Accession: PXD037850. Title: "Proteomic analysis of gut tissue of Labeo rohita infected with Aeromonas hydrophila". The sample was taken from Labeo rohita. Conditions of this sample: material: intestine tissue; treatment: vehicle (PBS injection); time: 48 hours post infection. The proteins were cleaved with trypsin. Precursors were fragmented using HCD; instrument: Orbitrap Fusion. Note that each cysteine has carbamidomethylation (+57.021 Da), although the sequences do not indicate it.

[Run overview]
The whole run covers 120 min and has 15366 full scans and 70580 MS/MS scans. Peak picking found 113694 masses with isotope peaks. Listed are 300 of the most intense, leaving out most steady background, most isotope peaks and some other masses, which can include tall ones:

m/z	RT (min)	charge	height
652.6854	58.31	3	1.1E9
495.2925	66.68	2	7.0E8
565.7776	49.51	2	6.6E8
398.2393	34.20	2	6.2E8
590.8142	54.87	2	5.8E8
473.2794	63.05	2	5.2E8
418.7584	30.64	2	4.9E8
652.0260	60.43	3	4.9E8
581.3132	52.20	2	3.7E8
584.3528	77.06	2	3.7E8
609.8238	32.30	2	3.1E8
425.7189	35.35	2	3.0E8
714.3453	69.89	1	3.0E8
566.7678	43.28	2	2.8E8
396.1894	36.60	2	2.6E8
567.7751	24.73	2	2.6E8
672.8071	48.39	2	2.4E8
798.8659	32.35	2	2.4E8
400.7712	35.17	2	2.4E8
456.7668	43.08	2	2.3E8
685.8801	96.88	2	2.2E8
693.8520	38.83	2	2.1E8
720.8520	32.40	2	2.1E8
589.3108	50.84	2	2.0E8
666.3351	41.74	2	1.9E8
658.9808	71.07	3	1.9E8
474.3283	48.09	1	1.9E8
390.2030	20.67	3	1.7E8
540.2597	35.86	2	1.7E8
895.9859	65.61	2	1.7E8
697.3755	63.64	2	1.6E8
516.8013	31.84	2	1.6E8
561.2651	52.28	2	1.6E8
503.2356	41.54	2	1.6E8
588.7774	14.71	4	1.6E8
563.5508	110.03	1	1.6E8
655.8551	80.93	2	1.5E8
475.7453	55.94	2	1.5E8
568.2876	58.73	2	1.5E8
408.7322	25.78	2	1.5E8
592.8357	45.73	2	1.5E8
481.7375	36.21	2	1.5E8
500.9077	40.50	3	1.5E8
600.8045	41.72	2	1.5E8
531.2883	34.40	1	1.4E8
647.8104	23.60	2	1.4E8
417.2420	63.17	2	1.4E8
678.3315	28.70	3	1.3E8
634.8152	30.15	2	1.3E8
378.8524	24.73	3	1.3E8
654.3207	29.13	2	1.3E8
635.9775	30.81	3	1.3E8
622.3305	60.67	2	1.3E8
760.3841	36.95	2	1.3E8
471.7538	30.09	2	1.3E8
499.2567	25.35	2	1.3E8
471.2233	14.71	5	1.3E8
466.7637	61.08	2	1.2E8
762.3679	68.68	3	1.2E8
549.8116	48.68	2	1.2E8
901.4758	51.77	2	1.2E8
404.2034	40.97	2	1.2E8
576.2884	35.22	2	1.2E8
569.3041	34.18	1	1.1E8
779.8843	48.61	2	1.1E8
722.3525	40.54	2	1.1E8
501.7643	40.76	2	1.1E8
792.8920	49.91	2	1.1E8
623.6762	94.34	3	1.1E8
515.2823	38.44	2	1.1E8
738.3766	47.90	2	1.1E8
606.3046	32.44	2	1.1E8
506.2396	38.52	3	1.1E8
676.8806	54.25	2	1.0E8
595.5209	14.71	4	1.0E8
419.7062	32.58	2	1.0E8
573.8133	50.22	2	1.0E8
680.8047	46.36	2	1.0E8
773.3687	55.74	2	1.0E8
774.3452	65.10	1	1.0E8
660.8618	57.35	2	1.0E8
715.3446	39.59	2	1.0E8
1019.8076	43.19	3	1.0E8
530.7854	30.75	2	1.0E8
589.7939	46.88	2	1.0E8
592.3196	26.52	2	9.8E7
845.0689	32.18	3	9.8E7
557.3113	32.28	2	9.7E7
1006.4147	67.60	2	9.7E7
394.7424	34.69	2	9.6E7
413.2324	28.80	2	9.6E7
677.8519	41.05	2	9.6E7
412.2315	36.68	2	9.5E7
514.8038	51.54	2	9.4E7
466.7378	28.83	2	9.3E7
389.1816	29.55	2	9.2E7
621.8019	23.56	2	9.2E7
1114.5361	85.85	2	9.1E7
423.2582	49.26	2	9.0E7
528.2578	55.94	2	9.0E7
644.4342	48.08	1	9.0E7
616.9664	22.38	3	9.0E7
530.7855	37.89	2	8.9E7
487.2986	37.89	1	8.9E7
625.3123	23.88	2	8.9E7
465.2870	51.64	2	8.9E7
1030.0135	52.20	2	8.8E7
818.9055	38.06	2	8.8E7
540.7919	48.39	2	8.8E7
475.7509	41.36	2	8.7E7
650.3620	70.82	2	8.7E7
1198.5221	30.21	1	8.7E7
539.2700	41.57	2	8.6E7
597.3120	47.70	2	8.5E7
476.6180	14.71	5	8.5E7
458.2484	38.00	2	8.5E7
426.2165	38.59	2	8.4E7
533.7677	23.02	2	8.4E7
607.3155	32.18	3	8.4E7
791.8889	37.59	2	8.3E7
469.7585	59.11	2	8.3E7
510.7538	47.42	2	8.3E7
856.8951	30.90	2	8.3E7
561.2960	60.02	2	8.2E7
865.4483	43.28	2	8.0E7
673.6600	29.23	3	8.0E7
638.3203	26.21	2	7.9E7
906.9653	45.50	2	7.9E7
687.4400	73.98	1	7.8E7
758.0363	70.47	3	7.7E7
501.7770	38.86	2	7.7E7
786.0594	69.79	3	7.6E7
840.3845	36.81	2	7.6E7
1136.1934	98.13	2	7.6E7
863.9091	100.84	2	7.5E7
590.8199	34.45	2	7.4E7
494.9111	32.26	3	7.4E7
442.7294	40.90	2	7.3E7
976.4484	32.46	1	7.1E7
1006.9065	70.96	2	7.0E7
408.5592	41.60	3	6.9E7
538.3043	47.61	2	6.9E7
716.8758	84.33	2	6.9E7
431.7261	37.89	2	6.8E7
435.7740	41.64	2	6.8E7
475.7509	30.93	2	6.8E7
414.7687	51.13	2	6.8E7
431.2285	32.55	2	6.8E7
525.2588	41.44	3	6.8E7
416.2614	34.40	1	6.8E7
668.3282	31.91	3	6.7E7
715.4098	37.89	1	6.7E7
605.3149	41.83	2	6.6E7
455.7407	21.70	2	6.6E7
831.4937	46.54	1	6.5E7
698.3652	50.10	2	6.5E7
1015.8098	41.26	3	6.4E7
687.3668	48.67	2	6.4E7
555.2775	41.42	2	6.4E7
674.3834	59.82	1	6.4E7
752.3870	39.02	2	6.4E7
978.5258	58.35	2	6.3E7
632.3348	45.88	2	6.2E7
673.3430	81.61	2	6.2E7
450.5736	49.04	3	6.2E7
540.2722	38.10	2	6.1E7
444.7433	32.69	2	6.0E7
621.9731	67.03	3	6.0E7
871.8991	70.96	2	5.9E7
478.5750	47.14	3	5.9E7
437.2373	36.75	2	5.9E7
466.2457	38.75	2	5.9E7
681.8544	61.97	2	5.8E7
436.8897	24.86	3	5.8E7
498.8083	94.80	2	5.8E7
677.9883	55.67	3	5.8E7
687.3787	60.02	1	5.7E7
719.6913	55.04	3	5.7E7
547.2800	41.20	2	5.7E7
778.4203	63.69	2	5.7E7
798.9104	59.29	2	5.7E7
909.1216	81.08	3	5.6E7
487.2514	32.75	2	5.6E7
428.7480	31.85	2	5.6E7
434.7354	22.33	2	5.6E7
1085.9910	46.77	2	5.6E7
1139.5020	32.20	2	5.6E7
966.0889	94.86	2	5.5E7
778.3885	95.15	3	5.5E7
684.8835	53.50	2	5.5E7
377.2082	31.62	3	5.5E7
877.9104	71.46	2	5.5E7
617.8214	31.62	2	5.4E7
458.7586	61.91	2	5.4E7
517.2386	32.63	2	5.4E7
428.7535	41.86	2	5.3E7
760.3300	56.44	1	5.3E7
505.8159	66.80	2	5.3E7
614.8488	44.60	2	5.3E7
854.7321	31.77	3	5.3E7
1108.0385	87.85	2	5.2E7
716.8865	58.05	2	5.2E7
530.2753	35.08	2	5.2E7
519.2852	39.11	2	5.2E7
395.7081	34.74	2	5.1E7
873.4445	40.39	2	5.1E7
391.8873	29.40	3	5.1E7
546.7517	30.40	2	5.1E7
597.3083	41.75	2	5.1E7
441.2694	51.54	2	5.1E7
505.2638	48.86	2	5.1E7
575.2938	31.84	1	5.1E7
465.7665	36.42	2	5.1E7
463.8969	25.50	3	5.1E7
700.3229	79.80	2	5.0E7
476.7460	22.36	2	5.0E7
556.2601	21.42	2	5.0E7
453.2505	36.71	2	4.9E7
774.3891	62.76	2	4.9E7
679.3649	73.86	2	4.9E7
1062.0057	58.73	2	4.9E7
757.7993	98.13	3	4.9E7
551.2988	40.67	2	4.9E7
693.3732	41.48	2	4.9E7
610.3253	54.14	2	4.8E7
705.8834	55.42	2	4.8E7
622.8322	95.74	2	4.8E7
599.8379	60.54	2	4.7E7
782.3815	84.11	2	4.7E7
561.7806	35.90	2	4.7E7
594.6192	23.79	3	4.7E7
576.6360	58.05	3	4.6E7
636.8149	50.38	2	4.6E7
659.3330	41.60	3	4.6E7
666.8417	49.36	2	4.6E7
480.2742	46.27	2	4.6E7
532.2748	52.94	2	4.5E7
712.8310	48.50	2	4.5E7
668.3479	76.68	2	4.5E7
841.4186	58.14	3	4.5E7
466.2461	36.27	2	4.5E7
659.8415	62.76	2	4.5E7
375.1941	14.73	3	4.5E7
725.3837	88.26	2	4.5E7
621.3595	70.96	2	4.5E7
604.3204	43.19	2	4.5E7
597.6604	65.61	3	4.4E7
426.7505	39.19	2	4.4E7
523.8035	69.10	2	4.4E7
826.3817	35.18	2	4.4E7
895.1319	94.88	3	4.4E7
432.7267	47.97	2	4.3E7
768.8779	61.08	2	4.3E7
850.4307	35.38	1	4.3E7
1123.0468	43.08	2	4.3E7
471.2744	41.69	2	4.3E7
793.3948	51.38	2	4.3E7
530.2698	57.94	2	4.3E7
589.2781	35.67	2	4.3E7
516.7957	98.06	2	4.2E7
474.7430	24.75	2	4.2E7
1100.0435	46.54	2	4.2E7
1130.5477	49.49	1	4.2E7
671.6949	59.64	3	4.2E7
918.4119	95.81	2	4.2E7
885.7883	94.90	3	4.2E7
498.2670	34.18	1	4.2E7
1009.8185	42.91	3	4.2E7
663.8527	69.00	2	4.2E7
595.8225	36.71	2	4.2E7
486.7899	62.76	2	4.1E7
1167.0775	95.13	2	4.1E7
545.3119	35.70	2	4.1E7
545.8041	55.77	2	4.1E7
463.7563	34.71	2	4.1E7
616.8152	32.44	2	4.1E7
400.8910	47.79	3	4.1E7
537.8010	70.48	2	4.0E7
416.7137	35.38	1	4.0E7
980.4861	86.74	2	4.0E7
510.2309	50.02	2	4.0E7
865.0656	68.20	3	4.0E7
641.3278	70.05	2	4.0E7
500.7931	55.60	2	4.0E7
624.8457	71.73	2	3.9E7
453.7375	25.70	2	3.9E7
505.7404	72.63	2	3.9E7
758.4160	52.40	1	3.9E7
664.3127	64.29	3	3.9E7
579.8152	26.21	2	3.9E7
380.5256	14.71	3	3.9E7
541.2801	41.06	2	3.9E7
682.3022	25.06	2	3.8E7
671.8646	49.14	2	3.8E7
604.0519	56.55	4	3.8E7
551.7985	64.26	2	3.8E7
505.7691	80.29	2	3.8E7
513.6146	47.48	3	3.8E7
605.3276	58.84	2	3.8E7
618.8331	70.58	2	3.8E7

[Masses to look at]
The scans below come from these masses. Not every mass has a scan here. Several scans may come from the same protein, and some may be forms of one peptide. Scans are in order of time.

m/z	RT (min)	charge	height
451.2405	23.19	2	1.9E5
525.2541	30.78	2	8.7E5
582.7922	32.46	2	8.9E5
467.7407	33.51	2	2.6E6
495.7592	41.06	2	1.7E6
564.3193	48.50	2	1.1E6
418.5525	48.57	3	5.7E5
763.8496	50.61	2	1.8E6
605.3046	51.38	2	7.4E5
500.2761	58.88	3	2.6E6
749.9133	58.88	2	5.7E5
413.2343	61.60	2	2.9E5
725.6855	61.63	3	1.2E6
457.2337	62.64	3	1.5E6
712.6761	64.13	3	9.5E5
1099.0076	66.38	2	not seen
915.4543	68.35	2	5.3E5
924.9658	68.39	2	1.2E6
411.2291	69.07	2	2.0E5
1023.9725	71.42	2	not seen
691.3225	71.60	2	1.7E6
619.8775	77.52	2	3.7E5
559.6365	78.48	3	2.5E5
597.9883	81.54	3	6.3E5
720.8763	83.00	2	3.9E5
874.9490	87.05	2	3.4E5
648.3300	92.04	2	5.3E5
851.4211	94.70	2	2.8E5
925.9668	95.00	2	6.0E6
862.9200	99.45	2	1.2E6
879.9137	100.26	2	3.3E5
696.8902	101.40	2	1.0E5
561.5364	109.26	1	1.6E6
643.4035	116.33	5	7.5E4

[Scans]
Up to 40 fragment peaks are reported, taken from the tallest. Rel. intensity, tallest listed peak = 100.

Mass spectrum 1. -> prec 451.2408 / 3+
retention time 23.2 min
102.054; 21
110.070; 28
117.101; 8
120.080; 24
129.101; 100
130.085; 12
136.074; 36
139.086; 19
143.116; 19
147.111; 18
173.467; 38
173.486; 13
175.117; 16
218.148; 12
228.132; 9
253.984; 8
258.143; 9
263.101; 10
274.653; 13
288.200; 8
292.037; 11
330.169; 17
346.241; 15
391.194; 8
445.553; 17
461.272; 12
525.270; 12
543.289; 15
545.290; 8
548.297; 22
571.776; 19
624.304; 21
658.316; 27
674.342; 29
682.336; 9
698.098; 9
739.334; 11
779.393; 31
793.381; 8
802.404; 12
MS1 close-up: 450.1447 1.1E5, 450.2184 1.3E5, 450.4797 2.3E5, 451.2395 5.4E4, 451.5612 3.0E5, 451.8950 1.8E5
Leading candidate: no peptide assigned

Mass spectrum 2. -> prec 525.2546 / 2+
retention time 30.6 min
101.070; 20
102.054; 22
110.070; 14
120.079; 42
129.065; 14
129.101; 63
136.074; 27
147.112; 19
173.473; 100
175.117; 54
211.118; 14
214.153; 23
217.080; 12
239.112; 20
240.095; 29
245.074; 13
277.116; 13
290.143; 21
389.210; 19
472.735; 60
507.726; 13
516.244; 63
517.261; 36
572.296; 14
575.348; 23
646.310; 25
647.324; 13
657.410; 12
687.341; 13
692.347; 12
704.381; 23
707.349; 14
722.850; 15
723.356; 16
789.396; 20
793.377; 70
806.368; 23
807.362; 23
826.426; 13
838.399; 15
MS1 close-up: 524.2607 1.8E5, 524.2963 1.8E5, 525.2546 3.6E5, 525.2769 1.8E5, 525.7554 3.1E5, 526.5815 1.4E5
Leading candidate: QQFEQVDR (firm, 99%)
Source protein: Non-POU domain-containing octamer-binding protein (H4Q32_003133, A0ABQ8MSE3)
Fragment annotation: a1 = 101.07, immonium E = 102.05, immonium F = 120.08, y1 = 175.12, b2-H2O = 239.11, b2-NH3 = 240.10, y2 = 290.14, y3 = 389.21, p-H2O^2 = 516.24, y5 = 646.31, y6 = 793.38

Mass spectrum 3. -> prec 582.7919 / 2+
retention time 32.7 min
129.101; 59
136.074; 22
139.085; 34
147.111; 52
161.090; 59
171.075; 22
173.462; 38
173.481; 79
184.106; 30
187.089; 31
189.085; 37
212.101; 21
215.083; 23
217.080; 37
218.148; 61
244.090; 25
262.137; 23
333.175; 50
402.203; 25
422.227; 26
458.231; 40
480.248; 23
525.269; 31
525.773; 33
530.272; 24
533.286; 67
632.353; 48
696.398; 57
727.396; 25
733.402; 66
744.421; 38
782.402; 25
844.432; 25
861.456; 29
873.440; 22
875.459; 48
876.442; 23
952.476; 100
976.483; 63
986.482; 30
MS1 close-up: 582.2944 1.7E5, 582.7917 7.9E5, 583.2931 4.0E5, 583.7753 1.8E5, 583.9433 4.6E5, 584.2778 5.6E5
Leading candidate: TSDQTVSIDAK (firm, 99%)
Source protein: AP-3 complex subunit delta-1-like isoform X1 (ROHU_024903, A0A498MH29)
Fragment annotation: y1-H2O = 129.10, y1 = 147.11, a2 = 161.09, b2-H2O = 171.08, b2 = 189.09, y2 = 218.15, y3 = 333.18, y8-H2O^2 = 422.23, y5 = 533.29, y6 = 632.35, y7 = 733.40, y8-NH3 = 844.43, y8 = 861.46, y9 = 976.48

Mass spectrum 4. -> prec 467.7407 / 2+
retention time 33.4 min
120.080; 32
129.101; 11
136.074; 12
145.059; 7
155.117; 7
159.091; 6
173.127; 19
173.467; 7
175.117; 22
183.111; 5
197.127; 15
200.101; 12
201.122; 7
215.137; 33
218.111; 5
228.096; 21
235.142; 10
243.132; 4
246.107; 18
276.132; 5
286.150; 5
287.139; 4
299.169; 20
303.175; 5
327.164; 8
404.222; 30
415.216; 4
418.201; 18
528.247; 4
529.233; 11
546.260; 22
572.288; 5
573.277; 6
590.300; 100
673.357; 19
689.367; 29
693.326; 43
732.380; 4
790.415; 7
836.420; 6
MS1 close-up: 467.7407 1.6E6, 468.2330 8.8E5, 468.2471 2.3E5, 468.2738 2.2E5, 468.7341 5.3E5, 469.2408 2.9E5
Leading candidate: SGTVWTQR (firm, 99%)
Source protein: Amine sulfotransferase (H4Q32_000463, A0ABQ8LIF9)
Fragment annotation: b2 = 145.06, immonium W = 159.09, int(TV-CO) = 173.13, y1 = 175.12, int(TV-H2O) = 183.11, int(TV) = 201.12, a3 = 218.11, b3-H2O = 228.10, b3 = 246.11, y2-NH3 = 286.15, y4-NH3^2 = 287.14, y2 = 303.18, b4-H2O = 327.16, y3 = 404.22, y7-H2O^2 = 415.22, y4-H2O = 572.29, y4-NH3 = 573.28, y4 = 590.30, y5 = 689.37, y6 = 790.42

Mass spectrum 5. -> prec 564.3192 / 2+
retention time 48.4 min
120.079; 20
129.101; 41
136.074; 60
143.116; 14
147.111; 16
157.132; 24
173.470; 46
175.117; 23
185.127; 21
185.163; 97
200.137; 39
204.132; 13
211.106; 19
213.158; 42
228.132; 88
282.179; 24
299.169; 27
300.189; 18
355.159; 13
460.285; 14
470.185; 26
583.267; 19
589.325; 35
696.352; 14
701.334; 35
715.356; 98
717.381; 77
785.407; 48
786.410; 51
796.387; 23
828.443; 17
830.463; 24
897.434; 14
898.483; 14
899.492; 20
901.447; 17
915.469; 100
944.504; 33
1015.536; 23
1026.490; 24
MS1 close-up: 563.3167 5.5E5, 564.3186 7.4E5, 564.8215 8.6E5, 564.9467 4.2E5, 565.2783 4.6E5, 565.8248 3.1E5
Leading candidate: IVSLPEQDVK (fair, 80%)
Source protein: Ran-specific GTPase-activating protein (ROHU_017506, A0A498NG76), if the peptide is right
Fragment annotation: y1-H2O = 129.10, y1 = 147.11, a2 = 185.16, b2 = 213.16, b3-H2O = 282.18, b3 = 300.19, int(PEQ) = 355.16, int(PEQD) = 470.19, y6 = 715.36, y7 = 828.44, y8 = 915.47

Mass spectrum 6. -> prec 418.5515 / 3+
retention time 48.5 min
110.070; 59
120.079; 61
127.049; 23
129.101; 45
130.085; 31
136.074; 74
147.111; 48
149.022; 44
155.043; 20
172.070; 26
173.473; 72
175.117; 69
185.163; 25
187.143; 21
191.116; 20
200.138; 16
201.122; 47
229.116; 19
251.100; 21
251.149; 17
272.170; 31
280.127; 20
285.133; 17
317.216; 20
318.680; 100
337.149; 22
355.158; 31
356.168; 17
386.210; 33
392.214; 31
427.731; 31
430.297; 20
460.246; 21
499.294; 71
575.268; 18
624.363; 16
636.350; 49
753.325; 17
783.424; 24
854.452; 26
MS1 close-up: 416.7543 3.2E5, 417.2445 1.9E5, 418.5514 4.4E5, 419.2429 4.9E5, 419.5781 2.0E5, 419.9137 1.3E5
Leading candidate: GNDIAFHLNPR (firm, 99%)
Source protein: Galectin (ROHU_020150, A0A498N3M1)
Fragment annotation: immonium H = 110.07, immonium F = 120.08, b2-NH3 = 155.04, b2 = 172.07, y1 = 175.12, int(DI-CO) = 201.12, int(DI) = 229.12, int(HL) = 251.15, y2 = 272.17, int(FH) = 285.13, y5^2 = 318.68, int(AFH) = 356.17, y3 = 386.21, y6^2 = 392.21, y7^2 = 427.73, y4 = 499.29, y5 = 636.35, y6 = 783.42, y7 = 854.45

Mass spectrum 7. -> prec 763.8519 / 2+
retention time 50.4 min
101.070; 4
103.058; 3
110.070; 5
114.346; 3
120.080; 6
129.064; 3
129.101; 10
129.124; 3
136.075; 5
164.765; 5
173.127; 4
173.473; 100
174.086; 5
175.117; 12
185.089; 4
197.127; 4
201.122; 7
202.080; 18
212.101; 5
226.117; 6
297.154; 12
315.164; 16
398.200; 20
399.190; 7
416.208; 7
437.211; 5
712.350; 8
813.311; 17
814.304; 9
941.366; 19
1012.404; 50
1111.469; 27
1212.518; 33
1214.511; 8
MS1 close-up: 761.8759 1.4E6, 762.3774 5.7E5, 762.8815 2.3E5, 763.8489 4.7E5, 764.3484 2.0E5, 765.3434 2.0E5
Leading candidate: NSLTVAQSECFDR (firm, 99%)
Source protein: Amine sulfotransferase (H4Q32_000463, A0ABQ8LIF9)
Fragment annotation: immonium Q = 101.07, immonium F = 120.08, int(SL-CO) = 173.13, a2 = 174.09, y1 = 175.12, int(SL) = 201.12, b2 = 202.08, b3-H2O = 297.15, b3 = 315.16, b4-H2O = 398.20, b4 = 416.21, y3 = 437.21, y6 = 813.31, y7 = 941.37, y8 = 1012.40, y9 = 1111.47, y10 = 1212.52

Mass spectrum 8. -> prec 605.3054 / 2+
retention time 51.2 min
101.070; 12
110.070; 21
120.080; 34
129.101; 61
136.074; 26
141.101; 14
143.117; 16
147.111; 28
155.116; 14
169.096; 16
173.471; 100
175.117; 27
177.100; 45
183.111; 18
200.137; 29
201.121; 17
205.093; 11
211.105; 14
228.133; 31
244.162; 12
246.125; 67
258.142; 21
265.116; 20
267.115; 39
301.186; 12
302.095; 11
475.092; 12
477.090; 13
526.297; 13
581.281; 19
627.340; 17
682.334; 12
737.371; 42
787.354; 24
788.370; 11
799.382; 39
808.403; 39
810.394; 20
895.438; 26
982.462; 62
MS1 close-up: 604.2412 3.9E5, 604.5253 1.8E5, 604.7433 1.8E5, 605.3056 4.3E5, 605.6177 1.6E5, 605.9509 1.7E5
Leading candidate: LNSSAGVCVFR (firm, 99%)
Source protein: Sorting nexin-5-like protein (ROHU_011736, A0A498LIM0)
Fragment annotation: immonium F = 120.08, y1 = 175.12, a2 = 200.14, b2-NH3 = 211.11, b2 = 228.13, y4 = 581.28, y6 = 737.37, y7 = 808.40, y8 = 895.44, y9 = 982.46

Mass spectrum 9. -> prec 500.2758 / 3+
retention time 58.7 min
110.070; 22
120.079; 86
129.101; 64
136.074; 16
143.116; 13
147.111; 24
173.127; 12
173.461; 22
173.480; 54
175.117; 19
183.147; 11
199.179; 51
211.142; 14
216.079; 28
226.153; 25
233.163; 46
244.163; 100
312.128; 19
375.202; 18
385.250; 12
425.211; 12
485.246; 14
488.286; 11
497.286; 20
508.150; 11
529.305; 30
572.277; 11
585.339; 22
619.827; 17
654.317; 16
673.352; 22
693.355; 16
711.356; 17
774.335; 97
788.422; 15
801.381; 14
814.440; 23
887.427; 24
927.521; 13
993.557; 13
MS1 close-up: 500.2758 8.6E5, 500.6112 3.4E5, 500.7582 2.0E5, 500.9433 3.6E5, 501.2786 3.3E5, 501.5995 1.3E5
Leading candidate: LFSSHLTQPLMPK (firm, 99%)
Source protein: Amine sulfotransferase (H4Q32_000463, A0ABQ8LIF9)
Fragment annotation: immonium H = 110.07, immonium F = 120.08, y1-H2O = 129.10, y1 = 147.11, y2-H2O = 226.15, a2 = 233.16, y2 = 244.16, int(SSH) = 312.13, y3 = 375.20, int(SSHL) = 425.21, y4 = 488.29, b5 = 572.28, y5 = 585.34, y11^2 = 619.83, y12^2 = 693.36, y7 = 814.44, y8 = 927.52

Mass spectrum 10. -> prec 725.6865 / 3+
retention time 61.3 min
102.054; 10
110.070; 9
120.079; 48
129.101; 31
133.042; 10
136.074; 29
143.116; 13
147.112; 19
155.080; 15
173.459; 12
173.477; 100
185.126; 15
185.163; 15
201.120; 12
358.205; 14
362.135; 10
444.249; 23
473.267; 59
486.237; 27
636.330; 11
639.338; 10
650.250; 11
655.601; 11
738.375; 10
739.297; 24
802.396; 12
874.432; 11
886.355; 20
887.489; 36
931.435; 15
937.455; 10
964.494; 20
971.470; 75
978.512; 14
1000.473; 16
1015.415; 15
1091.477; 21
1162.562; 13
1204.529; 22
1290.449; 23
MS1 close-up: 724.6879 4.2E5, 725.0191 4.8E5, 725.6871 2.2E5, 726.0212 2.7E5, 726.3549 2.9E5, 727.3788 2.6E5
Leading candidate: KDPLANYECLPSNVTDNPK (good, 90%)
Source protein: Amine sulfotransferase (H4Q32_000463, A0ABQ8LIF9)
Fragment annotation: immonium E = 102.05, y1-H2O = 129.10, immonium C(cam) = 133.04, immonium Y = 136.07, y1 = 147.11, y3 = 358.21, y9^2 = 486.24, b6 = 639.34, b7 = 802.40, y8 = 874.43, b8 = 931.44, y9 = 971.47, b9 = 1091.48
Probably co-isolated: HDGQETAFECDPGFIPTQK, 3+, precursor 726.32. Ions: y4 = 473.27, b7 = 739.30, b8 = 886.36, y8 = 887.49, b11 = 1290.45

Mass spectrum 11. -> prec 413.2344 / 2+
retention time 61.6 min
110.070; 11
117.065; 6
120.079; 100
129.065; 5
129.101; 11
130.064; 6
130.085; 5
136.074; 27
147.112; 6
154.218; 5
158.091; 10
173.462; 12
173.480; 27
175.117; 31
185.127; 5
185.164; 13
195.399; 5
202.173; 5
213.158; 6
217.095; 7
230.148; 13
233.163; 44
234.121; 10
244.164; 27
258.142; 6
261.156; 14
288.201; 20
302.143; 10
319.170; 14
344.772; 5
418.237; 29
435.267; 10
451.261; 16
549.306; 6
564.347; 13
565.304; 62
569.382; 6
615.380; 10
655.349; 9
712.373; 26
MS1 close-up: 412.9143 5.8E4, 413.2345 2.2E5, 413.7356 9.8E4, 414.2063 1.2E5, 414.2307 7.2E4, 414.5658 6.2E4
Leading candidate: LFFVGSR (good, 90%)
Source protein: Y+L amino acid transporter 2-like isoform X1 (ROHU_006780, A0A498MSC2)
Fragment annotation: immonium F = 120.08, y1-NH3 = 158.09, y1 = 175.12, a2 = 233.16, b2 = 261.16, y3-NH3 = 302.14, y3 = 319.17, y4 = 418.24, y5 = 565.30, y6 = 712.37

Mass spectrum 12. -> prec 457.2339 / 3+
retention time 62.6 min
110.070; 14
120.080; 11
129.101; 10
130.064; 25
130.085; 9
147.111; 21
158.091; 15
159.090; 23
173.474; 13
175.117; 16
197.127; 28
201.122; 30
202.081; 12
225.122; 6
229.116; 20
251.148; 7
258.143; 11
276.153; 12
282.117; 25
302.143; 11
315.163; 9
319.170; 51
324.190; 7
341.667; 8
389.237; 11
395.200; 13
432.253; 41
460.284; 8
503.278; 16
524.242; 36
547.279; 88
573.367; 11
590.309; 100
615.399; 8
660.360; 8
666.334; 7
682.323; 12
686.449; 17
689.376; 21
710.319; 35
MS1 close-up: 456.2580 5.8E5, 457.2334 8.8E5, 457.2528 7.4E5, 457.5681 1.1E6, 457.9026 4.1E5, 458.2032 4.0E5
Leading candidate: SGHLEWIDISGR (firm, 99%)
Source protein: Glutaredoxin-1 (ROHU_029365, A0A498LZX5)
Fragment annotation: immonium H = 110.07, y1-NH3 = 158.09, immonium W = 159.09, y1 = 175.12, int(IS) = 201.12, int(ID) = 229.12, int(HL) = 251.15, int(ISG) = 258.14, b3 = 282.12, y3-NH3 = 302.14, y3 = 319.17, b4 = 395.20, y4 = 432.25, b5 = 524.24, y5 = 547.28, y6 = 660.36, a6 = 682.32, b6 = 710.32

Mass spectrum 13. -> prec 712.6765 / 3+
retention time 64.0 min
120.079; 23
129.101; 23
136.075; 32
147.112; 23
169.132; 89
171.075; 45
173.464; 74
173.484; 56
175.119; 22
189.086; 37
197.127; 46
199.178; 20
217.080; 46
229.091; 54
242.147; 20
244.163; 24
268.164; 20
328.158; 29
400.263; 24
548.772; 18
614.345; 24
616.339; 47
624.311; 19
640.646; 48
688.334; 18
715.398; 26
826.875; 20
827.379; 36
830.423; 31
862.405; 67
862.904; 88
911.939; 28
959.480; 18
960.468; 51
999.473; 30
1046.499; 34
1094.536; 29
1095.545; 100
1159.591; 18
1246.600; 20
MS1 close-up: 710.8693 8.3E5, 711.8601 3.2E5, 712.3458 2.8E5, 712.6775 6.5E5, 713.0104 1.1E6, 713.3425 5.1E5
Leading candidate: TDPVANYESLSEDVTDRPK (firm, 99%)
Source protein: Amine sulfotransferase (H4Q32_000463, A0ABQ8LIF9)
Fragment annotation: y1-H2O = 129.10, immonium Y = 136.08, y1 = 147.11, a2 = 189.09, b2 = 217.08, y2 = 244.16, int(PVA) = 268.16, y3 = 400.26, y5 = 616.34, y17^3 = 640.65, y12^2 = 688.33, y6 = 715.40, y14^2 = 826.88, y14^2 isotope = 827.38, y7 = 830.42, y15^2 = 862.41, y15^2 isotope = 862.90, y16^2 = 911.94, y8 = 959.48, y17^2 = 960.47, y9 = 1046.50, y10 = 1159.59, y11 = 1246.60

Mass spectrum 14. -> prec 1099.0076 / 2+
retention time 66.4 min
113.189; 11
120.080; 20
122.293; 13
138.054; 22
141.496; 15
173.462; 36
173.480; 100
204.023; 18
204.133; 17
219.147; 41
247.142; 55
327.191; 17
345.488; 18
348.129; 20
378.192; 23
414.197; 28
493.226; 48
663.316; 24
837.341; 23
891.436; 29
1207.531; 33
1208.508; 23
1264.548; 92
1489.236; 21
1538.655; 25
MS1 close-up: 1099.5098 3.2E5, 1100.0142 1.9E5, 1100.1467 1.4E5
Leading candidate: VFVGEQCIGGGSDVEGLDSSGK (good, 90%)
Source protein: Glutaredoxin-1 (ROHU_029365, A0A498LZX5)
Fragment annotation: immonium F = 120.08, y2 = 204.13, a2 = 219.15, b2 = 247.14, y4 = 378.19, int(VGEQ) = 414.20, y5 = 493.23, y7 = 663.32, y9 = 891.44, y13 = 1207.53, y14 = 1264.55

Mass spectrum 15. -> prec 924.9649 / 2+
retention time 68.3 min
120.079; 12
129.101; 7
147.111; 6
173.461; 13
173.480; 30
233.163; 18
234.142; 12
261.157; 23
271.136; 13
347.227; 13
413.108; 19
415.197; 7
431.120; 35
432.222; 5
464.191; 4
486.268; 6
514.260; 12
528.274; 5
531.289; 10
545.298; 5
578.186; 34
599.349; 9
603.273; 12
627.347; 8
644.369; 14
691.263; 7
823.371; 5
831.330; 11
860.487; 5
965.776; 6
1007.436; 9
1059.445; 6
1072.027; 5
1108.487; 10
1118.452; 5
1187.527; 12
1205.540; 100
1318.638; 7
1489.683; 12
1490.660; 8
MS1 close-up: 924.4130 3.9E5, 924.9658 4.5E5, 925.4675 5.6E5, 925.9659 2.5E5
Leading candidate: LFVGNLPTGTTEEDVEK (good, 90%)
Source protein: Non-POU domain-containing octamer-binding protein (H4Q32_003133, A0ABQ8MSE3)
Fragment annotation: immonium F = 120.08, y1-H2O = 129.10, y1 = 147.11, a2 = 233.16, b2 = 261.16, int(VGN) = 271.14, b5-NH3 = 514.26, b5 = 531.29, y11^2 = 603.27, b6-NH3 = 627.35, b6 = 644.37, y9 = 1007.44, y10 = 1108.49, y11-H2O = 1187.53, y11 = 1205.54, y14 = 1489.68

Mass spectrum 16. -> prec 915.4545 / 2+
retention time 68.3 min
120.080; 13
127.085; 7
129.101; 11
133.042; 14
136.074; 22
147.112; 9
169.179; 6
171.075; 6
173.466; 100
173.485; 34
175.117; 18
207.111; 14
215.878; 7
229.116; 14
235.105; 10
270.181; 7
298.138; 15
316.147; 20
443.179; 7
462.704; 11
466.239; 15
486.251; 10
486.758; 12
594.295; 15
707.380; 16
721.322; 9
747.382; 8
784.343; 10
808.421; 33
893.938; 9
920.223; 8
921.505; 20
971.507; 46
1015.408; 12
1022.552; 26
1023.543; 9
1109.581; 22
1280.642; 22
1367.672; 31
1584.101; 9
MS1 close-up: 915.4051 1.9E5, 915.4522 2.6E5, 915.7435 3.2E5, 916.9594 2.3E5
Leading candidate: LDSFSGNSTLTLQQYR (firm, 99%)
Source protein: Acyl-CoA dehydrogenase family member 11 (ROHU_019412, A0A498N594)
Fragment annotation: immonium F = 120.08, immonium Y = 136.07, y1 = 175.12, int(SF-CO) = 207.11, b2 = 229.12, int(SF) = 235.11, b3-H2O = 298.14, b3 = 316.15, y3 = 466.24, y4 = 594.30, y5 = 707.38, y6 = 808.42, y7 = 921.51, y8 = 1022.55, y9 = 1109.58, y11 = 1280.64, y12 = 1367.67

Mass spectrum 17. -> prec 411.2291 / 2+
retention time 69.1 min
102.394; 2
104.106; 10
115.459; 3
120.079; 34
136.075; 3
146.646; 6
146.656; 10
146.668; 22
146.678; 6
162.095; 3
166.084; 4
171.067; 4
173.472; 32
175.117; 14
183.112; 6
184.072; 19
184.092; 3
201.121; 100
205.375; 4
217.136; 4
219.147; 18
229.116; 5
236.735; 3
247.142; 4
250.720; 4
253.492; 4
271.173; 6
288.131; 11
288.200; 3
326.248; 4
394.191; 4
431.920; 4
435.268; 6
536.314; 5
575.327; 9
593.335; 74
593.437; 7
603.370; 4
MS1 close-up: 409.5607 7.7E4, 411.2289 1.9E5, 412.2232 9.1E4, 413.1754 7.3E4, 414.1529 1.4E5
Leading candidate: DLGTFLR (good, 90%)
Source protein: Rho guanine nucleotide exchange factor 19-like protein (ROHU_013223, A0A498L8U4)
Fragment annotation: immonium F = 120.08, y1 = 175.12, a2 = 201.12, b2 = 229.12, y2-NH3 = 271.17, y2 = 288.20, y3 = 435.27, y4 = 536.31, y5-H2O = 575.33, y5 = 593.34

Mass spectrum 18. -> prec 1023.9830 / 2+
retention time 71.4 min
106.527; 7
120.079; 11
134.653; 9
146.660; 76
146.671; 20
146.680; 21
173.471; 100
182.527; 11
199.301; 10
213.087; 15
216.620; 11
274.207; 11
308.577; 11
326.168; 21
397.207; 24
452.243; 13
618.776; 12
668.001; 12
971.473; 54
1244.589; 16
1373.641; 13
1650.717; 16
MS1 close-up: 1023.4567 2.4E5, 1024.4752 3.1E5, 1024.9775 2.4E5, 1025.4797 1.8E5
Leading candidate: DPLANYECLPSNVTDNPK (good, 90%)
Source protein: Amine sulfotransferase (H4Q32_000463, A0ABQ8LIF9)
Fragment annotation: b2 = 213.09, b3 = 326.17, b4 = 397.21, y9 = 971.47, y11 = 1244.59, y12 = 1373.64, y14 = 1650.72

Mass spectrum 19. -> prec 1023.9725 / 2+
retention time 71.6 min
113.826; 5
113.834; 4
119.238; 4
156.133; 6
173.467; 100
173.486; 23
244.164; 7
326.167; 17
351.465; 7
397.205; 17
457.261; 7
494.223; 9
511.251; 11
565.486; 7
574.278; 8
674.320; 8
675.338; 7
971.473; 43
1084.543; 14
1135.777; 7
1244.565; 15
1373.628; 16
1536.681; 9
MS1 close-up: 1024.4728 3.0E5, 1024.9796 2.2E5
Same precursor as scan 18 and at about the same time. Shared peaks include that scan's b3, b4, y9, y11 and y12.
Leading candidate: DPLANYECLPSNVTDNPK (good, 90%)
Source protein: Amine sulfotransferase (H4Q32_000463, A0ABQ8LIF9)
Fragment annotation: y2 = 244.16, b3 = 326.17, b4 = 397.21, b5-NH3 = 494.22, b5 = 511.25, y5 = 574.28, b6 = 674.32, y9 = 971.47, y10 = 1084.54, y11 = 1244.57, y12 = 1373.63, y13 = 1536.68

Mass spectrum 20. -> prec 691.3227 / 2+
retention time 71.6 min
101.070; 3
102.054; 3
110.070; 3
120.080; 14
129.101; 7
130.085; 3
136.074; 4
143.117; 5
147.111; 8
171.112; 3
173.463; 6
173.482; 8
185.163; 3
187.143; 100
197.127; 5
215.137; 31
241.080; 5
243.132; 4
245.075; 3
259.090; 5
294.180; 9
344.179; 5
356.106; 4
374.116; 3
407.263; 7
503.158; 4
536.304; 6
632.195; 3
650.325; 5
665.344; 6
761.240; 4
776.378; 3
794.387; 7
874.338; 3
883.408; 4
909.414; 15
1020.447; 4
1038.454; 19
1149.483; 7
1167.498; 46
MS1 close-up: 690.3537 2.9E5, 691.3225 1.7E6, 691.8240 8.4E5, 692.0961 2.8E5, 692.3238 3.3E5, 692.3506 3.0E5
Leading candidate: TLEEDEEELFK (firm, 99%)
Source protein: Ran-specific GTPase-activating protein (ROHU_017506, A0A498NG76)
Fragment annotation: immonium E = 102.05, immonium F = 120.08, y1-H2O = 129.10, y1-NH3 = 130.09, y1 = 147.11, a2 = 187.14, b2-H2O = 197.13, b2 = 215.14, int(EE-H2O) = 241.08, int(LE) = 243.13, int(ED) = 245.08, int(EE) = 259.09, y2 = 294.18, b3 = 344.18, int(EED-H2O) = 356.11, int(EED) = 374.12, y3 = 407.26, int(EEDE) = 503.16, y4 = 536.30, y5 = 665.34, y6-H2O = 776.38, y6 = 794.39, y7 = 909.41, y8-H2O = 1020.45, y8 = 1038.45, y9-H2O = 1149.48, y9 = 1167.50

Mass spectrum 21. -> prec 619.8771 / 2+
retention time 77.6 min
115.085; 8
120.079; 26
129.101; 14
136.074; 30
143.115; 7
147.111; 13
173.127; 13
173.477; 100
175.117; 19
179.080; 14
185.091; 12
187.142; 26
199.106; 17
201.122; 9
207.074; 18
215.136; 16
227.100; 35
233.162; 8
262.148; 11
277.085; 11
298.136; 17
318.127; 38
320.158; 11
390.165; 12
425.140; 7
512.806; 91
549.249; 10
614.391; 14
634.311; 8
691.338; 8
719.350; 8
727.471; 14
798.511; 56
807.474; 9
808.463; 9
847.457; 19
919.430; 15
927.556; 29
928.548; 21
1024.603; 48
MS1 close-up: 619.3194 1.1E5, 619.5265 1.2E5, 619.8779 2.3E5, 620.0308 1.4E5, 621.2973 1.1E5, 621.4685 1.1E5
Leading candidate: ITPEALNVLIR (firm, 99%)
Source protein: Lon protease homolog, mitochondrial (LONP1, A0ABQ8LLI7)
Fragment annotation: y1 = 175.12, a2 = 187.14, b2 = 215.14, int(PEA) = 298.14, y9^2 = 512.81, y5 = 614.39, y6 = 727.47, y7 = 798.51, y8 = 927.56, y9 = 1024.60

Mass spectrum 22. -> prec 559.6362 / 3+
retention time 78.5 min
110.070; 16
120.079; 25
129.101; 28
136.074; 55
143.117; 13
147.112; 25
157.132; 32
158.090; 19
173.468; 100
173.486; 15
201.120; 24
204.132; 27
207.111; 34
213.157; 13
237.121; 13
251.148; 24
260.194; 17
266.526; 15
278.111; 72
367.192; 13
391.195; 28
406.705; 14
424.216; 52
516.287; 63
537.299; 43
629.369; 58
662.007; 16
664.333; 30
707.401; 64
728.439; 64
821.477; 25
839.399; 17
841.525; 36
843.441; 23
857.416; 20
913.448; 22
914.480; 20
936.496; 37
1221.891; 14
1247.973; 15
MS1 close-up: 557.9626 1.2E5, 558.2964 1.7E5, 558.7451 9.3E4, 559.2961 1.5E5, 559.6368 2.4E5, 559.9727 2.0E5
Leading candidate: LHSFDVGTIGLLGYGK (firm, 98%)
Source protein: Acyl-CoA dehydrogenase family member 11 (ROHU_019412, A0A498N594)
Fragment annotation: immonium H = 110.07, immonium F = 120.08, y1-H2O = 129.10, immonium Y = 136.07, y1 = 147.11, y2 = 204.13, b2 = 251.15, y3 = 367.19, y4 = 424.22, y5 = 537.30, y7 = 707.40, b8-H2O = 839.40
Probably co-isolated: YNIVLPPFR, 2+, precursor 559.82. Ions: b2 = 278.11, b3 = 391.20, y4 = 516.29, y5 = 629.37, y6 = 728.44, y7 = 841.53

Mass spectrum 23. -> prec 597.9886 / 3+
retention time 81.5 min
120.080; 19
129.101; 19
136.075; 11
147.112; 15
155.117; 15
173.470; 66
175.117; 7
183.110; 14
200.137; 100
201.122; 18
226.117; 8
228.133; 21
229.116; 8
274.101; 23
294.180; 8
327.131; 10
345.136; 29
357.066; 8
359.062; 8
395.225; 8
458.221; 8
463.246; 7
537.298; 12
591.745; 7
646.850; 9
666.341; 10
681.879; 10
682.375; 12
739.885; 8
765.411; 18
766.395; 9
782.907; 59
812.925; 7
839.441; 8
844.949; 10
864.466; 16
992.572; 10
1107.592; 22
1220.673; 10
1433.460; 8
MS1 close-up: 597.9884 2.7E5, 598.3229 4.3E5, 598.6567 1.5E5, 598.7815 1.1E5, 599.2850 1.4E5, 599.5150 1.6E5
Leading candidate: NLSDAAIDKVVEAATFK (firm, 99%)
Source protein: Amine sulfotransferase (H4Q32_000463, A0ABQ8LIF9)
Fragment annotation: immonium F = 120.08, y1-H2O = 129.10, y1 = 147.11, int(LS-H2O) = 183.11, a2 = 200.14, int(LS) = 201.12, b2 = 228.13, int(ID) = 229.12, int(SDA) = 274.10, y2 = 294.18, int(SDAA) = 345.14, y3 = 395.23, y5 = 537.30, y6 = 666.34, y13^2 = 681.88, y13^2 isotope = 682.38, y7 = 765.41, y15^2 = 782.91, y16^2 = 839.44, y8 = 864.47, y9 = 992.57, y10 = 1107.59, y11 = 1220.67

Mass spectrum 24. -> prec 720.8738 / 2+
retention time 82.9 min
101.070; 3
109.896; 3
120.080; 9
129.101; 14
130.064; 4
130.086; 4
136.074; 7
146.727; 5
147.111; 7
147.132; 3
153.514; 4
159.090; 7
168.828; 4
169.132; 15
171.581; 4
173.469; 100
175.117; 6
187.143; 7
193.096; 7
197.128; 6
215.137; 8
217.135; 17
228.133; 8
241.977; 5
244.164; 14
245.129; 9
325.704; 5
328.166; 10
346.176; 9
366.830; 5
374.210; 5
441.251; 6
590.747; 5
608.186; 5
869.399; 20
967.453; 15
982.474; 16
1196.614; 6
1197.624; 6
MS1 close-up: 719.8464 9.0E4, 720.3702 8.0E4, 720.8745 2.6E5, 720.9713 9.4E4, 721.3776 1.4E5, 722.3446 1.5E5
Leading candidate: IMTLIYAEDFPK (firm, 99%)
Source protein: Amine sulfotransferase (H4Q32_000463, A0ABQ8LIF9)
Fragment annotation: immonium F = 120.08, y1-H2O = 129.10, y1-NH3 = 130.09, immonium Y = 136.07, y1 = 147.11, a2 = 217.14, y2 = 244.16, b2 = 245.13, b3-H2O = 328.17, b3 = 346.18, y3-NH3 = 374.21, b4-H2O = 441.25, y7 = 869.40, y8 = 982.47, y10 = 1196.61, y10 isotope = 1197.62

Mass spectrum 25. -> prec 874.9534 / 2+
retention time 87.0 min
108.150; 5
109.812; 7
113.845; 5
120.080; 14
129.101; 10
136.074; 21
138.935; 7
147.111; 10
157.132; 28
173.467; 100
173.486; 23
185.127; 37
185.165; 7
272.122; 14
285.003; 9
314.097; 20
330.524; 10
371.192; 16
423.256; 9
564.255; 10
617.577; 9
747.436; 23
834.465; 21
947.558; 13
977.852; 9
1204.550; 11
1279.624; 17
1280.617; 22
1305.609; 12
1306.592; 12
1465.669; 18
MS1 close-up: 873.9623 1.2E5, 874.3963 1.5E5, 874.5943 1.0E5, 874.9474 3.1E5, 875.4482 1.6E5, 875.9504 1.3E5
Leading candidate: ALVDAGCDLSPLNYIK (good, 90%)
Source protein: Sec1 family domain-containing protein 1 (ROHU_024826, A0A498MN03)
Fragment annotation: y1-H2O = 129.10, immonium Y = 136.07, y1 = 147.11, a2 = 157.13, b2 = 185.13, y3 = 423.26, y6 = 747.44, y7 = 834.47, y8 = 947.56, y11 = 1279.62, y11 isotope = 1280.62

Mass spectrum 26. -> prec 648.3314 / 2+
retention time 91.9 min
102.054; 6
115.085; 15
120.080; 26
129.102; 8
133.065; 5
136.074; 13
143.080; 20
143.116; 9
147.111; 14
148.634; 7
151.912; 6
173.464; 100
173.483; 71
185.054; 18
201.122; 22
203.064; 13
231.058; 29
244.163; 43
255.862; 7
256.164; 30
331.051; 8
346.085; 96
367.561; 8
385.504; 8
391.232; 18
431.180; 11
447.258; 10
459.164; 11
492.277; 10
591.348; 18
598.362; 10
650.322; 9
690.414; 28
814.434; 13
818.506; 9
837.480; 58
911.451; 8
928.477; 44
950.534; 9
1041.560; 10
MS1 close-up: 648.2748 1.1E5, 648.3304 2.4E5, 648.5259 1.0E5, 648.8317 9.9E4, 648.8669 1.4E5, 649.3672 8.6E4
Leading candidate: DDDIFVVTFPK (firm, 99%)
Source protein: Amine sulfotransferase (H4Q32_000463, A0ABQ8LIF9)
Fragment annotation: immonium F = 120.08, y1-H2O = 129.10, y1 = 147.11, int(VT) = 201.12, a2 = 203.06, b2 = 231.06, y2 = 244.16, b3 = 346.09, y3 = 391.23, int(FVVT) = 447.26, b4 = 459.16, y4 = 492.28, y5 = 591.35, y6 = 690.41, y7 = 837.48

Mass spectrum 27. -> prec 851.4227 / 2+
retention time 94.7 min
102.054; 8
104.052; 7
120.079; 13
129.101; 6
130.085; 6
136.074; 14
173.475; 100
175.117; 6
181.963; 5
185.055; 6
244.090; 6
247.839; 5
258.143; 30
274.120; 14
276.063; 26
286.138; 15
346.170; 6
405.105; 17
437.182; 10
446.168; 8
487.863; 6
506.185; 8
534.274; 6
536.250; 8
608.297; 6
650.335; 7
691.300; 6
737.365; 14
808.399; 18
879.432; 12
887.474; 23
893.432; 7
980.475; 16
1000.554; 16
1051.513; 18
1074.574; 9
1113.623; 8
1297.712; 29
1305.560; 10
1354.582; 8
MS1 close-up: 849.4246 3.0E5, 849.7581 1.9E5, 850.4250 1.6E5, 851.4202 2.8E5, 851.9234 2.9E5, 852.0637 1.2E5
Leading candidate: CDEPSLLGNVLDEIK (good, 90%)
Source protein: AP-3 complex subunit delta-1-like isoform X1 (ROHU_024903, A0A498MH29)
Fragment annotation: immonium E = 102.05, y1-H2O = 129.10, y1-NH3 = 130.09, b2 = 276.06, b3 = 405.11, y8 = 887.47, y9 = 1000.55, y10 = 1113.62, y12 = 1297.71

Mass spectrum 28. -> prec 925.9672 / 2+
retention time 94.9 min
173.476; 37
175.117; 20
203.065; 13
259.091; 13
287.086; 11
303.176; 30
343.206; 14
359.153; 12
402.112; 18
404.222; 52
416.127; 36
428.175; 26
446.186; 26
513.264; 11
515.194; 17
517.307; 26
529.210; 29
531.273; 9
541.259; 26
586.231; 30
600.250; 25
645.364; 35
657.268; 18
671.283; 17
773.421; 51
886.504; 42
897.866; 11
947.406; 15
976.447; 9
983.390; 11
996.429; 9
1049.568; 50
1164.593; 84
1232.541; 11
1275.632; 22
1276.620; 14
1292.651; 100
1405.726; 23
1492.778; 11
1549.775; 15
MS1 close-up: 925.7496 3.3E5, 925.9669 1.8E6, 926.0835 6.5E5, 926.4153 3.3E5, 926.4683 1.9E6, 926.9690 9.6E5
Leading candidate: SDVGSIQDYLQQITGAR (firm, 99%)
Source protein: Glutaredoxin-1 (ROHU_029365, A0A498LZX5)
Fragment annotation: y1 = 175.12, b2 = 203.07, y3 = 303.18, b4 = 359.15, y4 = 404.22, b5-H2O = 428.18, b5 = 446.19, y5 = 517.31, b6-H2O = 541.26, y6 = 645.36, y7 = 773.42, y8 = 886.50, b9-H2O = 947.41, y9 = 1049.57, y10 = 1164.59, y11-NH3 = 1275.63, y11 = 1292.65, y12 = 1405.73, y13 = 1492.78, y14 = 1549.78

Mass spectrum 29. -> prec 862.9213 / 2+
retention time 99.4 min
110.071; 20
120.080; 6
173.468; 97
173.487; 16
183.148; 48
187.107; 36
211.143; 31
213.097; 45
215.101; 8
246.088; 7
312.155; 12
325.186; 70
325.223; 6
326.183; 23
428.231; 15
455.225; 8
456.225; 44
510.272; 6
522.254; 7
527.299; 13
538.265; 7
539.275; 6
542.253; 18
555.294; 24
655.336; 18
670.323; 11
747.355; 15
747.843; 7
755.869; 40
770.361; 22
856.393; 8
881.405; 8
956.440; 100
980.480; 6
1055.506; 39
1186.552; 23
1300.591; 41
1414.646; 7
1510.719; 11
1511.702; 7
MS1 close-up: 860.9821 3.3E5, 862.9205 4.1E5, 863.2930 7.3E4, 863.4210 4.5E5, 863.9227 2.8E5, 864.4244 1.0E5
Leading candidate: DVPLNMVWDISELHG (firm, 99%)
Source protein: a variant or close relative of Amine sulfotransferase (H4Q32_000463, A0ABQ8LIF9)
Fragment annotation: immonium H = 110.07, int(PL-CO) = 183.15, a2 = 187.11, int(PL) = 211.14, y2 = 213.10, b2 = 215.10, int(NM) = 246.09, b3 = 312.16, int(PLN) = 325.19, y3 = 326.18, y4 = 455.23, int(PLNM) = 456.23, b5-NH3 = 522.25, b5 = 539.28, y5 = 542.25, int(PLNMV) = 555.29, y6 = 655.34, b6 = 670.32, y13-NH3^2 = 747.36, y13^2 = 755.87, y7 = 770.36, y8 = 956.44, y9 = 1055.51, y10 = 1186.55, y11 = 1300.59, y13 = 1510.72

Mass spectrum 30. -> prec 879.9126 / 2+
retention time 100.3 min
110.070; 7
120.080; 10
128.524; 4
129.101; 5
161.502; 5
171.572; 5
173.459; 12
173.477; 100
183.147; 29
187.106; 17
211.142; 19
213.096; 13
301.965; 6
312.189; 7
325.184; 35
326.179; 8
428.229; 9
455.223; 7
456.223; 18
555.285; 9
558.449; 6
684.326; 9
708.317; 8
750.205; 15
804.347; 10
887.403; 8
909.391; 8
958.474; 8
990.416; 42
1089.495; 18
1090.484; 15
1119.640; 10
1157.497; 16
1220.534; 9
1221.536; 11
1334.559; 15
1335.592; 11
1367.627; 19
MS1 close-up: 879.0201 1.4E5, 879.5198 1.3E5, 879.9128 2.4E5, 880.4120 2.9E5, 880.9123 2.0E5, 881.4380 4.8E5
Leading candidate: DVPLNMVWDFSELHG (firm, 99%)
Source protein: Amine sulfotransferase (H4Q32_000463, A0ABQ8LIF9)
Fragment annotation: immonium H = 110.07, immonium F = 120.08, a2 = 187.11, y2 = 213.10, int(PLN) = 325.18, y3 = 326.18, y4 = 455.22, int(PLNM) = 456.22, y7 = 804.35, y8 = 990.42, y9 = 1089.50, y10 = 1220.53, y10 isotope = 1221.54, y11 = 1334.56

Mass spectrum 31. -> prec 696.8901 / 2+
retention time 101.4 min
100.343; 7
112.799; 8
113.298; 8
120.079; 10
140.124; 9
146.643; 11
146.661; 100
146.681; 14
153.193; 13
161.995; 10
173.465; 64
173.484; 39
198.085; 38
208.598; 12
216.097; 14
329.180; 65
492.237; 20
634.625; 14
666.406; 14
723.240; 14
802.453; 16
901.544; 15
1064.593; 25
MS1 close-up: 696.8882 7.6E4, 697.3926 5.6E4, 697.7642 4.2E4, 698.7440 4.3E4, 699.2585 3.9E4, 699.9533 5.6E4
Leading candidate: (+43.01)-TALYVAAVETLAK (tentative, 40%)
Source protein: Acyl-CoA dehydrogenase family member 11 (ROHU_019412, A0A498N594), if the peptide is right
Fragment annotation: b2-H2O = 198.09, b2 = 216.10, b3 = 329.18, b4 = 492.24, y8 = 802.45, y9 = 901.54, y10 = 1064.59

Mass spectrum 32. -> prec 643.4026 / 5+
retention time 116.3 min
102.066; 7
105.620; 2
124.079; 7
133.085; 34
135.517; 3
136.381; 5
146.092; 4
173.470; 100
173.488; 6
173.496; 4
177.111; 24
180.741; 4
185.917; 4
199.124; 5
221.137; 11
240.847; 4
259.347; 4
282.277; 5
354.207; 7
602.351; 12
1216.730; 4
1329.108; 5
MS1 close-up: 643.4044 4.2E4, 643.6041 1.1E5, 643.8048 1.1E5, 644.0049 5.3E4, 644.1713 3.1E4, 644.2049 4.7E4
Leading candidate: not identified

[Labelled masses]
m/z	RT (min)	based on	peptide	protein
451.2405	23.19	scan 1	unlabelled	-
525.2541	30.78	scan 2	QQFEQVDR	Non-POU domain-containing octamer-binding protein (A0ABQ8MSE3)
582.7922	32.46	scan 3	TSDQTVSIDAK	AP-3 complex subunit delta-1-like isoform X1 (A0A498MH29)
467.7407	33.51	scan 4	SGTVWTQR	Amine sulfotransferase (A0ABQ8LIF9)
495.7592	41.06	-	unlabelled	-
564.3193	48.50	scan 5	IVSLPEQDVK (uncertain)	Ran-specific GTPase-activating protein (A0A498NG76), if the peptide is right
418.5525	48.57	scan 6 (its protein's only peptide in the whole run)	GNDIAFHLNPR	Galectin (A0A498N3M1) (rests on one peptide)
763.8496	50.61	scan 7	NSLTVAQSECFDR	Amine sulfotransferase (A0ABQ8LIF9)
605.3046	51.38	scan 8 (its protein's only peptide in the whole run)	LNSSAGVCVFR	Sorting nexin-5-like protein (A0A498LIM0) (rests on one peptide)
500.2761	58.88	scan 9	LFSSHLTQPLMPK	Amine sulfotransferase (A0ABQ8LIF9)
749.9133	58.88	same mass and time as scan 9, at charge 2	LFSSHLTQPLMPK	Amine sulfotransferase (A0ABQ8LIF9)
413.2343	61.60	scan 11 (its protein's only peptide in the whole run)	LFFVGSR	Y+L amino acid transporter 2-like isoform X1 (A0A498MSC2) (rests on one peptide)
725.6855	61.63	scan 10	KDPLANYECLPSNVTDNPK	Amine sulfotransferase (A0ABQ8LIF9)
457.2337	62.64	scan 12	SGHLEWIDISGR	Glutaredoxin-1 (A0A498LZX5)
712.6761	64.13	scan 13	TDPVANYESLSEDVTDRPK	Amine sulfotransferase (A0ABQ8LIF9)
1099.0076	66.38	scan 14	VFVGEQCIGGGSDVEGLDSSGK	Glutaredoxin-1 (A0A498LZX5)
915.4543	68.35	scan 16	LDSFSGNSTLTLQQYR	Acyl-CoA dehydrogenase family member 11 (A0A498N594)
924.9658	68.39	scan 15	LFVGNLPTGTTEEDVEK	Non-POU domain-containing octamer-binding protein (A0ABQ8MSE3)
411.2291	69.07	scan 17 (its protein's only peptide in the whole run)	DLGTFLR	Rho guanine nucleotide exchange factor 19-like protein (A0A498L8U4) (rests on one peptide)
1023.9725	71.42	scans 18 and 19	DPLANYECLPSNVTDNPK	Amine sulfotransferase (A0ABQ8LIF9)
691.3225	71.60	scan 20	TLEEDEEELFK	Ran-specific GTPase-activating protein (A0A498NG76)
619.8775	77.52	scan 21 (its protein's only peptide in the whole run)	ITPEALNVLIR	LONP1 (rests on one peptide)
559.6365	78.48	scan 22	LHSFDVGTIGLLGYGK	Acyl-CoA dehydrogenase family member 11 (A0A498N594)
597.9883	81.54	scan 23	NLSDAAIDKVVEAATFK	Amine sulfotransferase (A0ABQ8LIF9)
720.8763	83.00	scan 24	IMTLIYAEDFPK	Amine sulfotransferase (A0ABQ8LIF9)
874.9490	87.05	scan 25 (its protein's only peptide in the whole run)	ALVDAGCDLSPLNYIK	Sec1 family domain-containing protein 1 (A0A498MN03) (rests on one peptide)
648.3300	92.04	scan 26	DDDIFVVTFPK	Amine sulfotransferase (A0ABQ8LIF9)
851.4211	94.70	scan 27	CDEPSLLGNVLDEIK	AP-3 complex subunit delta-1-like isoform X1 (A0A498MH29)
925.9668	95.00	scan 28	SDVGSIQDYLQQITGAR	Glutaredoxin-1 (A0A498LZX5)
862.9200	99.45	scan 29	DVPLNMVWDISELHG	a variant or close relative of Amine sulfotransferase (A0ABQ8LIF9)
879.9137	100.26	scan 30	DVPLNMVWDFSELHG	Amine sulfotransferase (A0ABQ8LIF9)
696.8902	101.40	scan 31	(+43.01)-TALYVAAVETLAK (only a guess)	Acyl-CoA dehydrogenase family member 11 (A0A498N594), if the peptide is right
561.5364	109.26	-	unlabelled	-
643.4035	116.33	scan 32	unlabelled	-

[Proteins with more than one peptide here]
- Scans 2 and 15: 2 peptides of Non-POU domain-containing octamer-binding protein (H4Q32_003133, A0ABQ8MSE3). These scans cover residues 74-90 and 271-278 of its 435 residues.
- Scans 3 and 27: 2 peptides of AP-3 complex subunit delta-1-like isoform X1 (ROHU_024903, A0A498MH29). These scans cover residues 211-236 of its 242 residues.
- Scans 4, 7, 9, 10, 13, 18, 19, 23, 24, 26, 29 and 30: 11 peptides of Amine sulfotransferase (H4Q32_000463, A0ABQ8LIF9) or of its close relatives.
- Scans 12, 14 and 28: 3 peptides of Glutaredoxin-1 (ROHU_029365, A0A498LZX5). These scans cover residues 39-67 and 72-93 of its 105 residues.
- Scans 16 and 22: 2 peptides of Acyl-CoA dehydrogenase family member 11 (ROHU_019412, A0A498N594). These scans cover residues 27-42 and 146-161 of its 509 residues. Scan 31 may belong here too.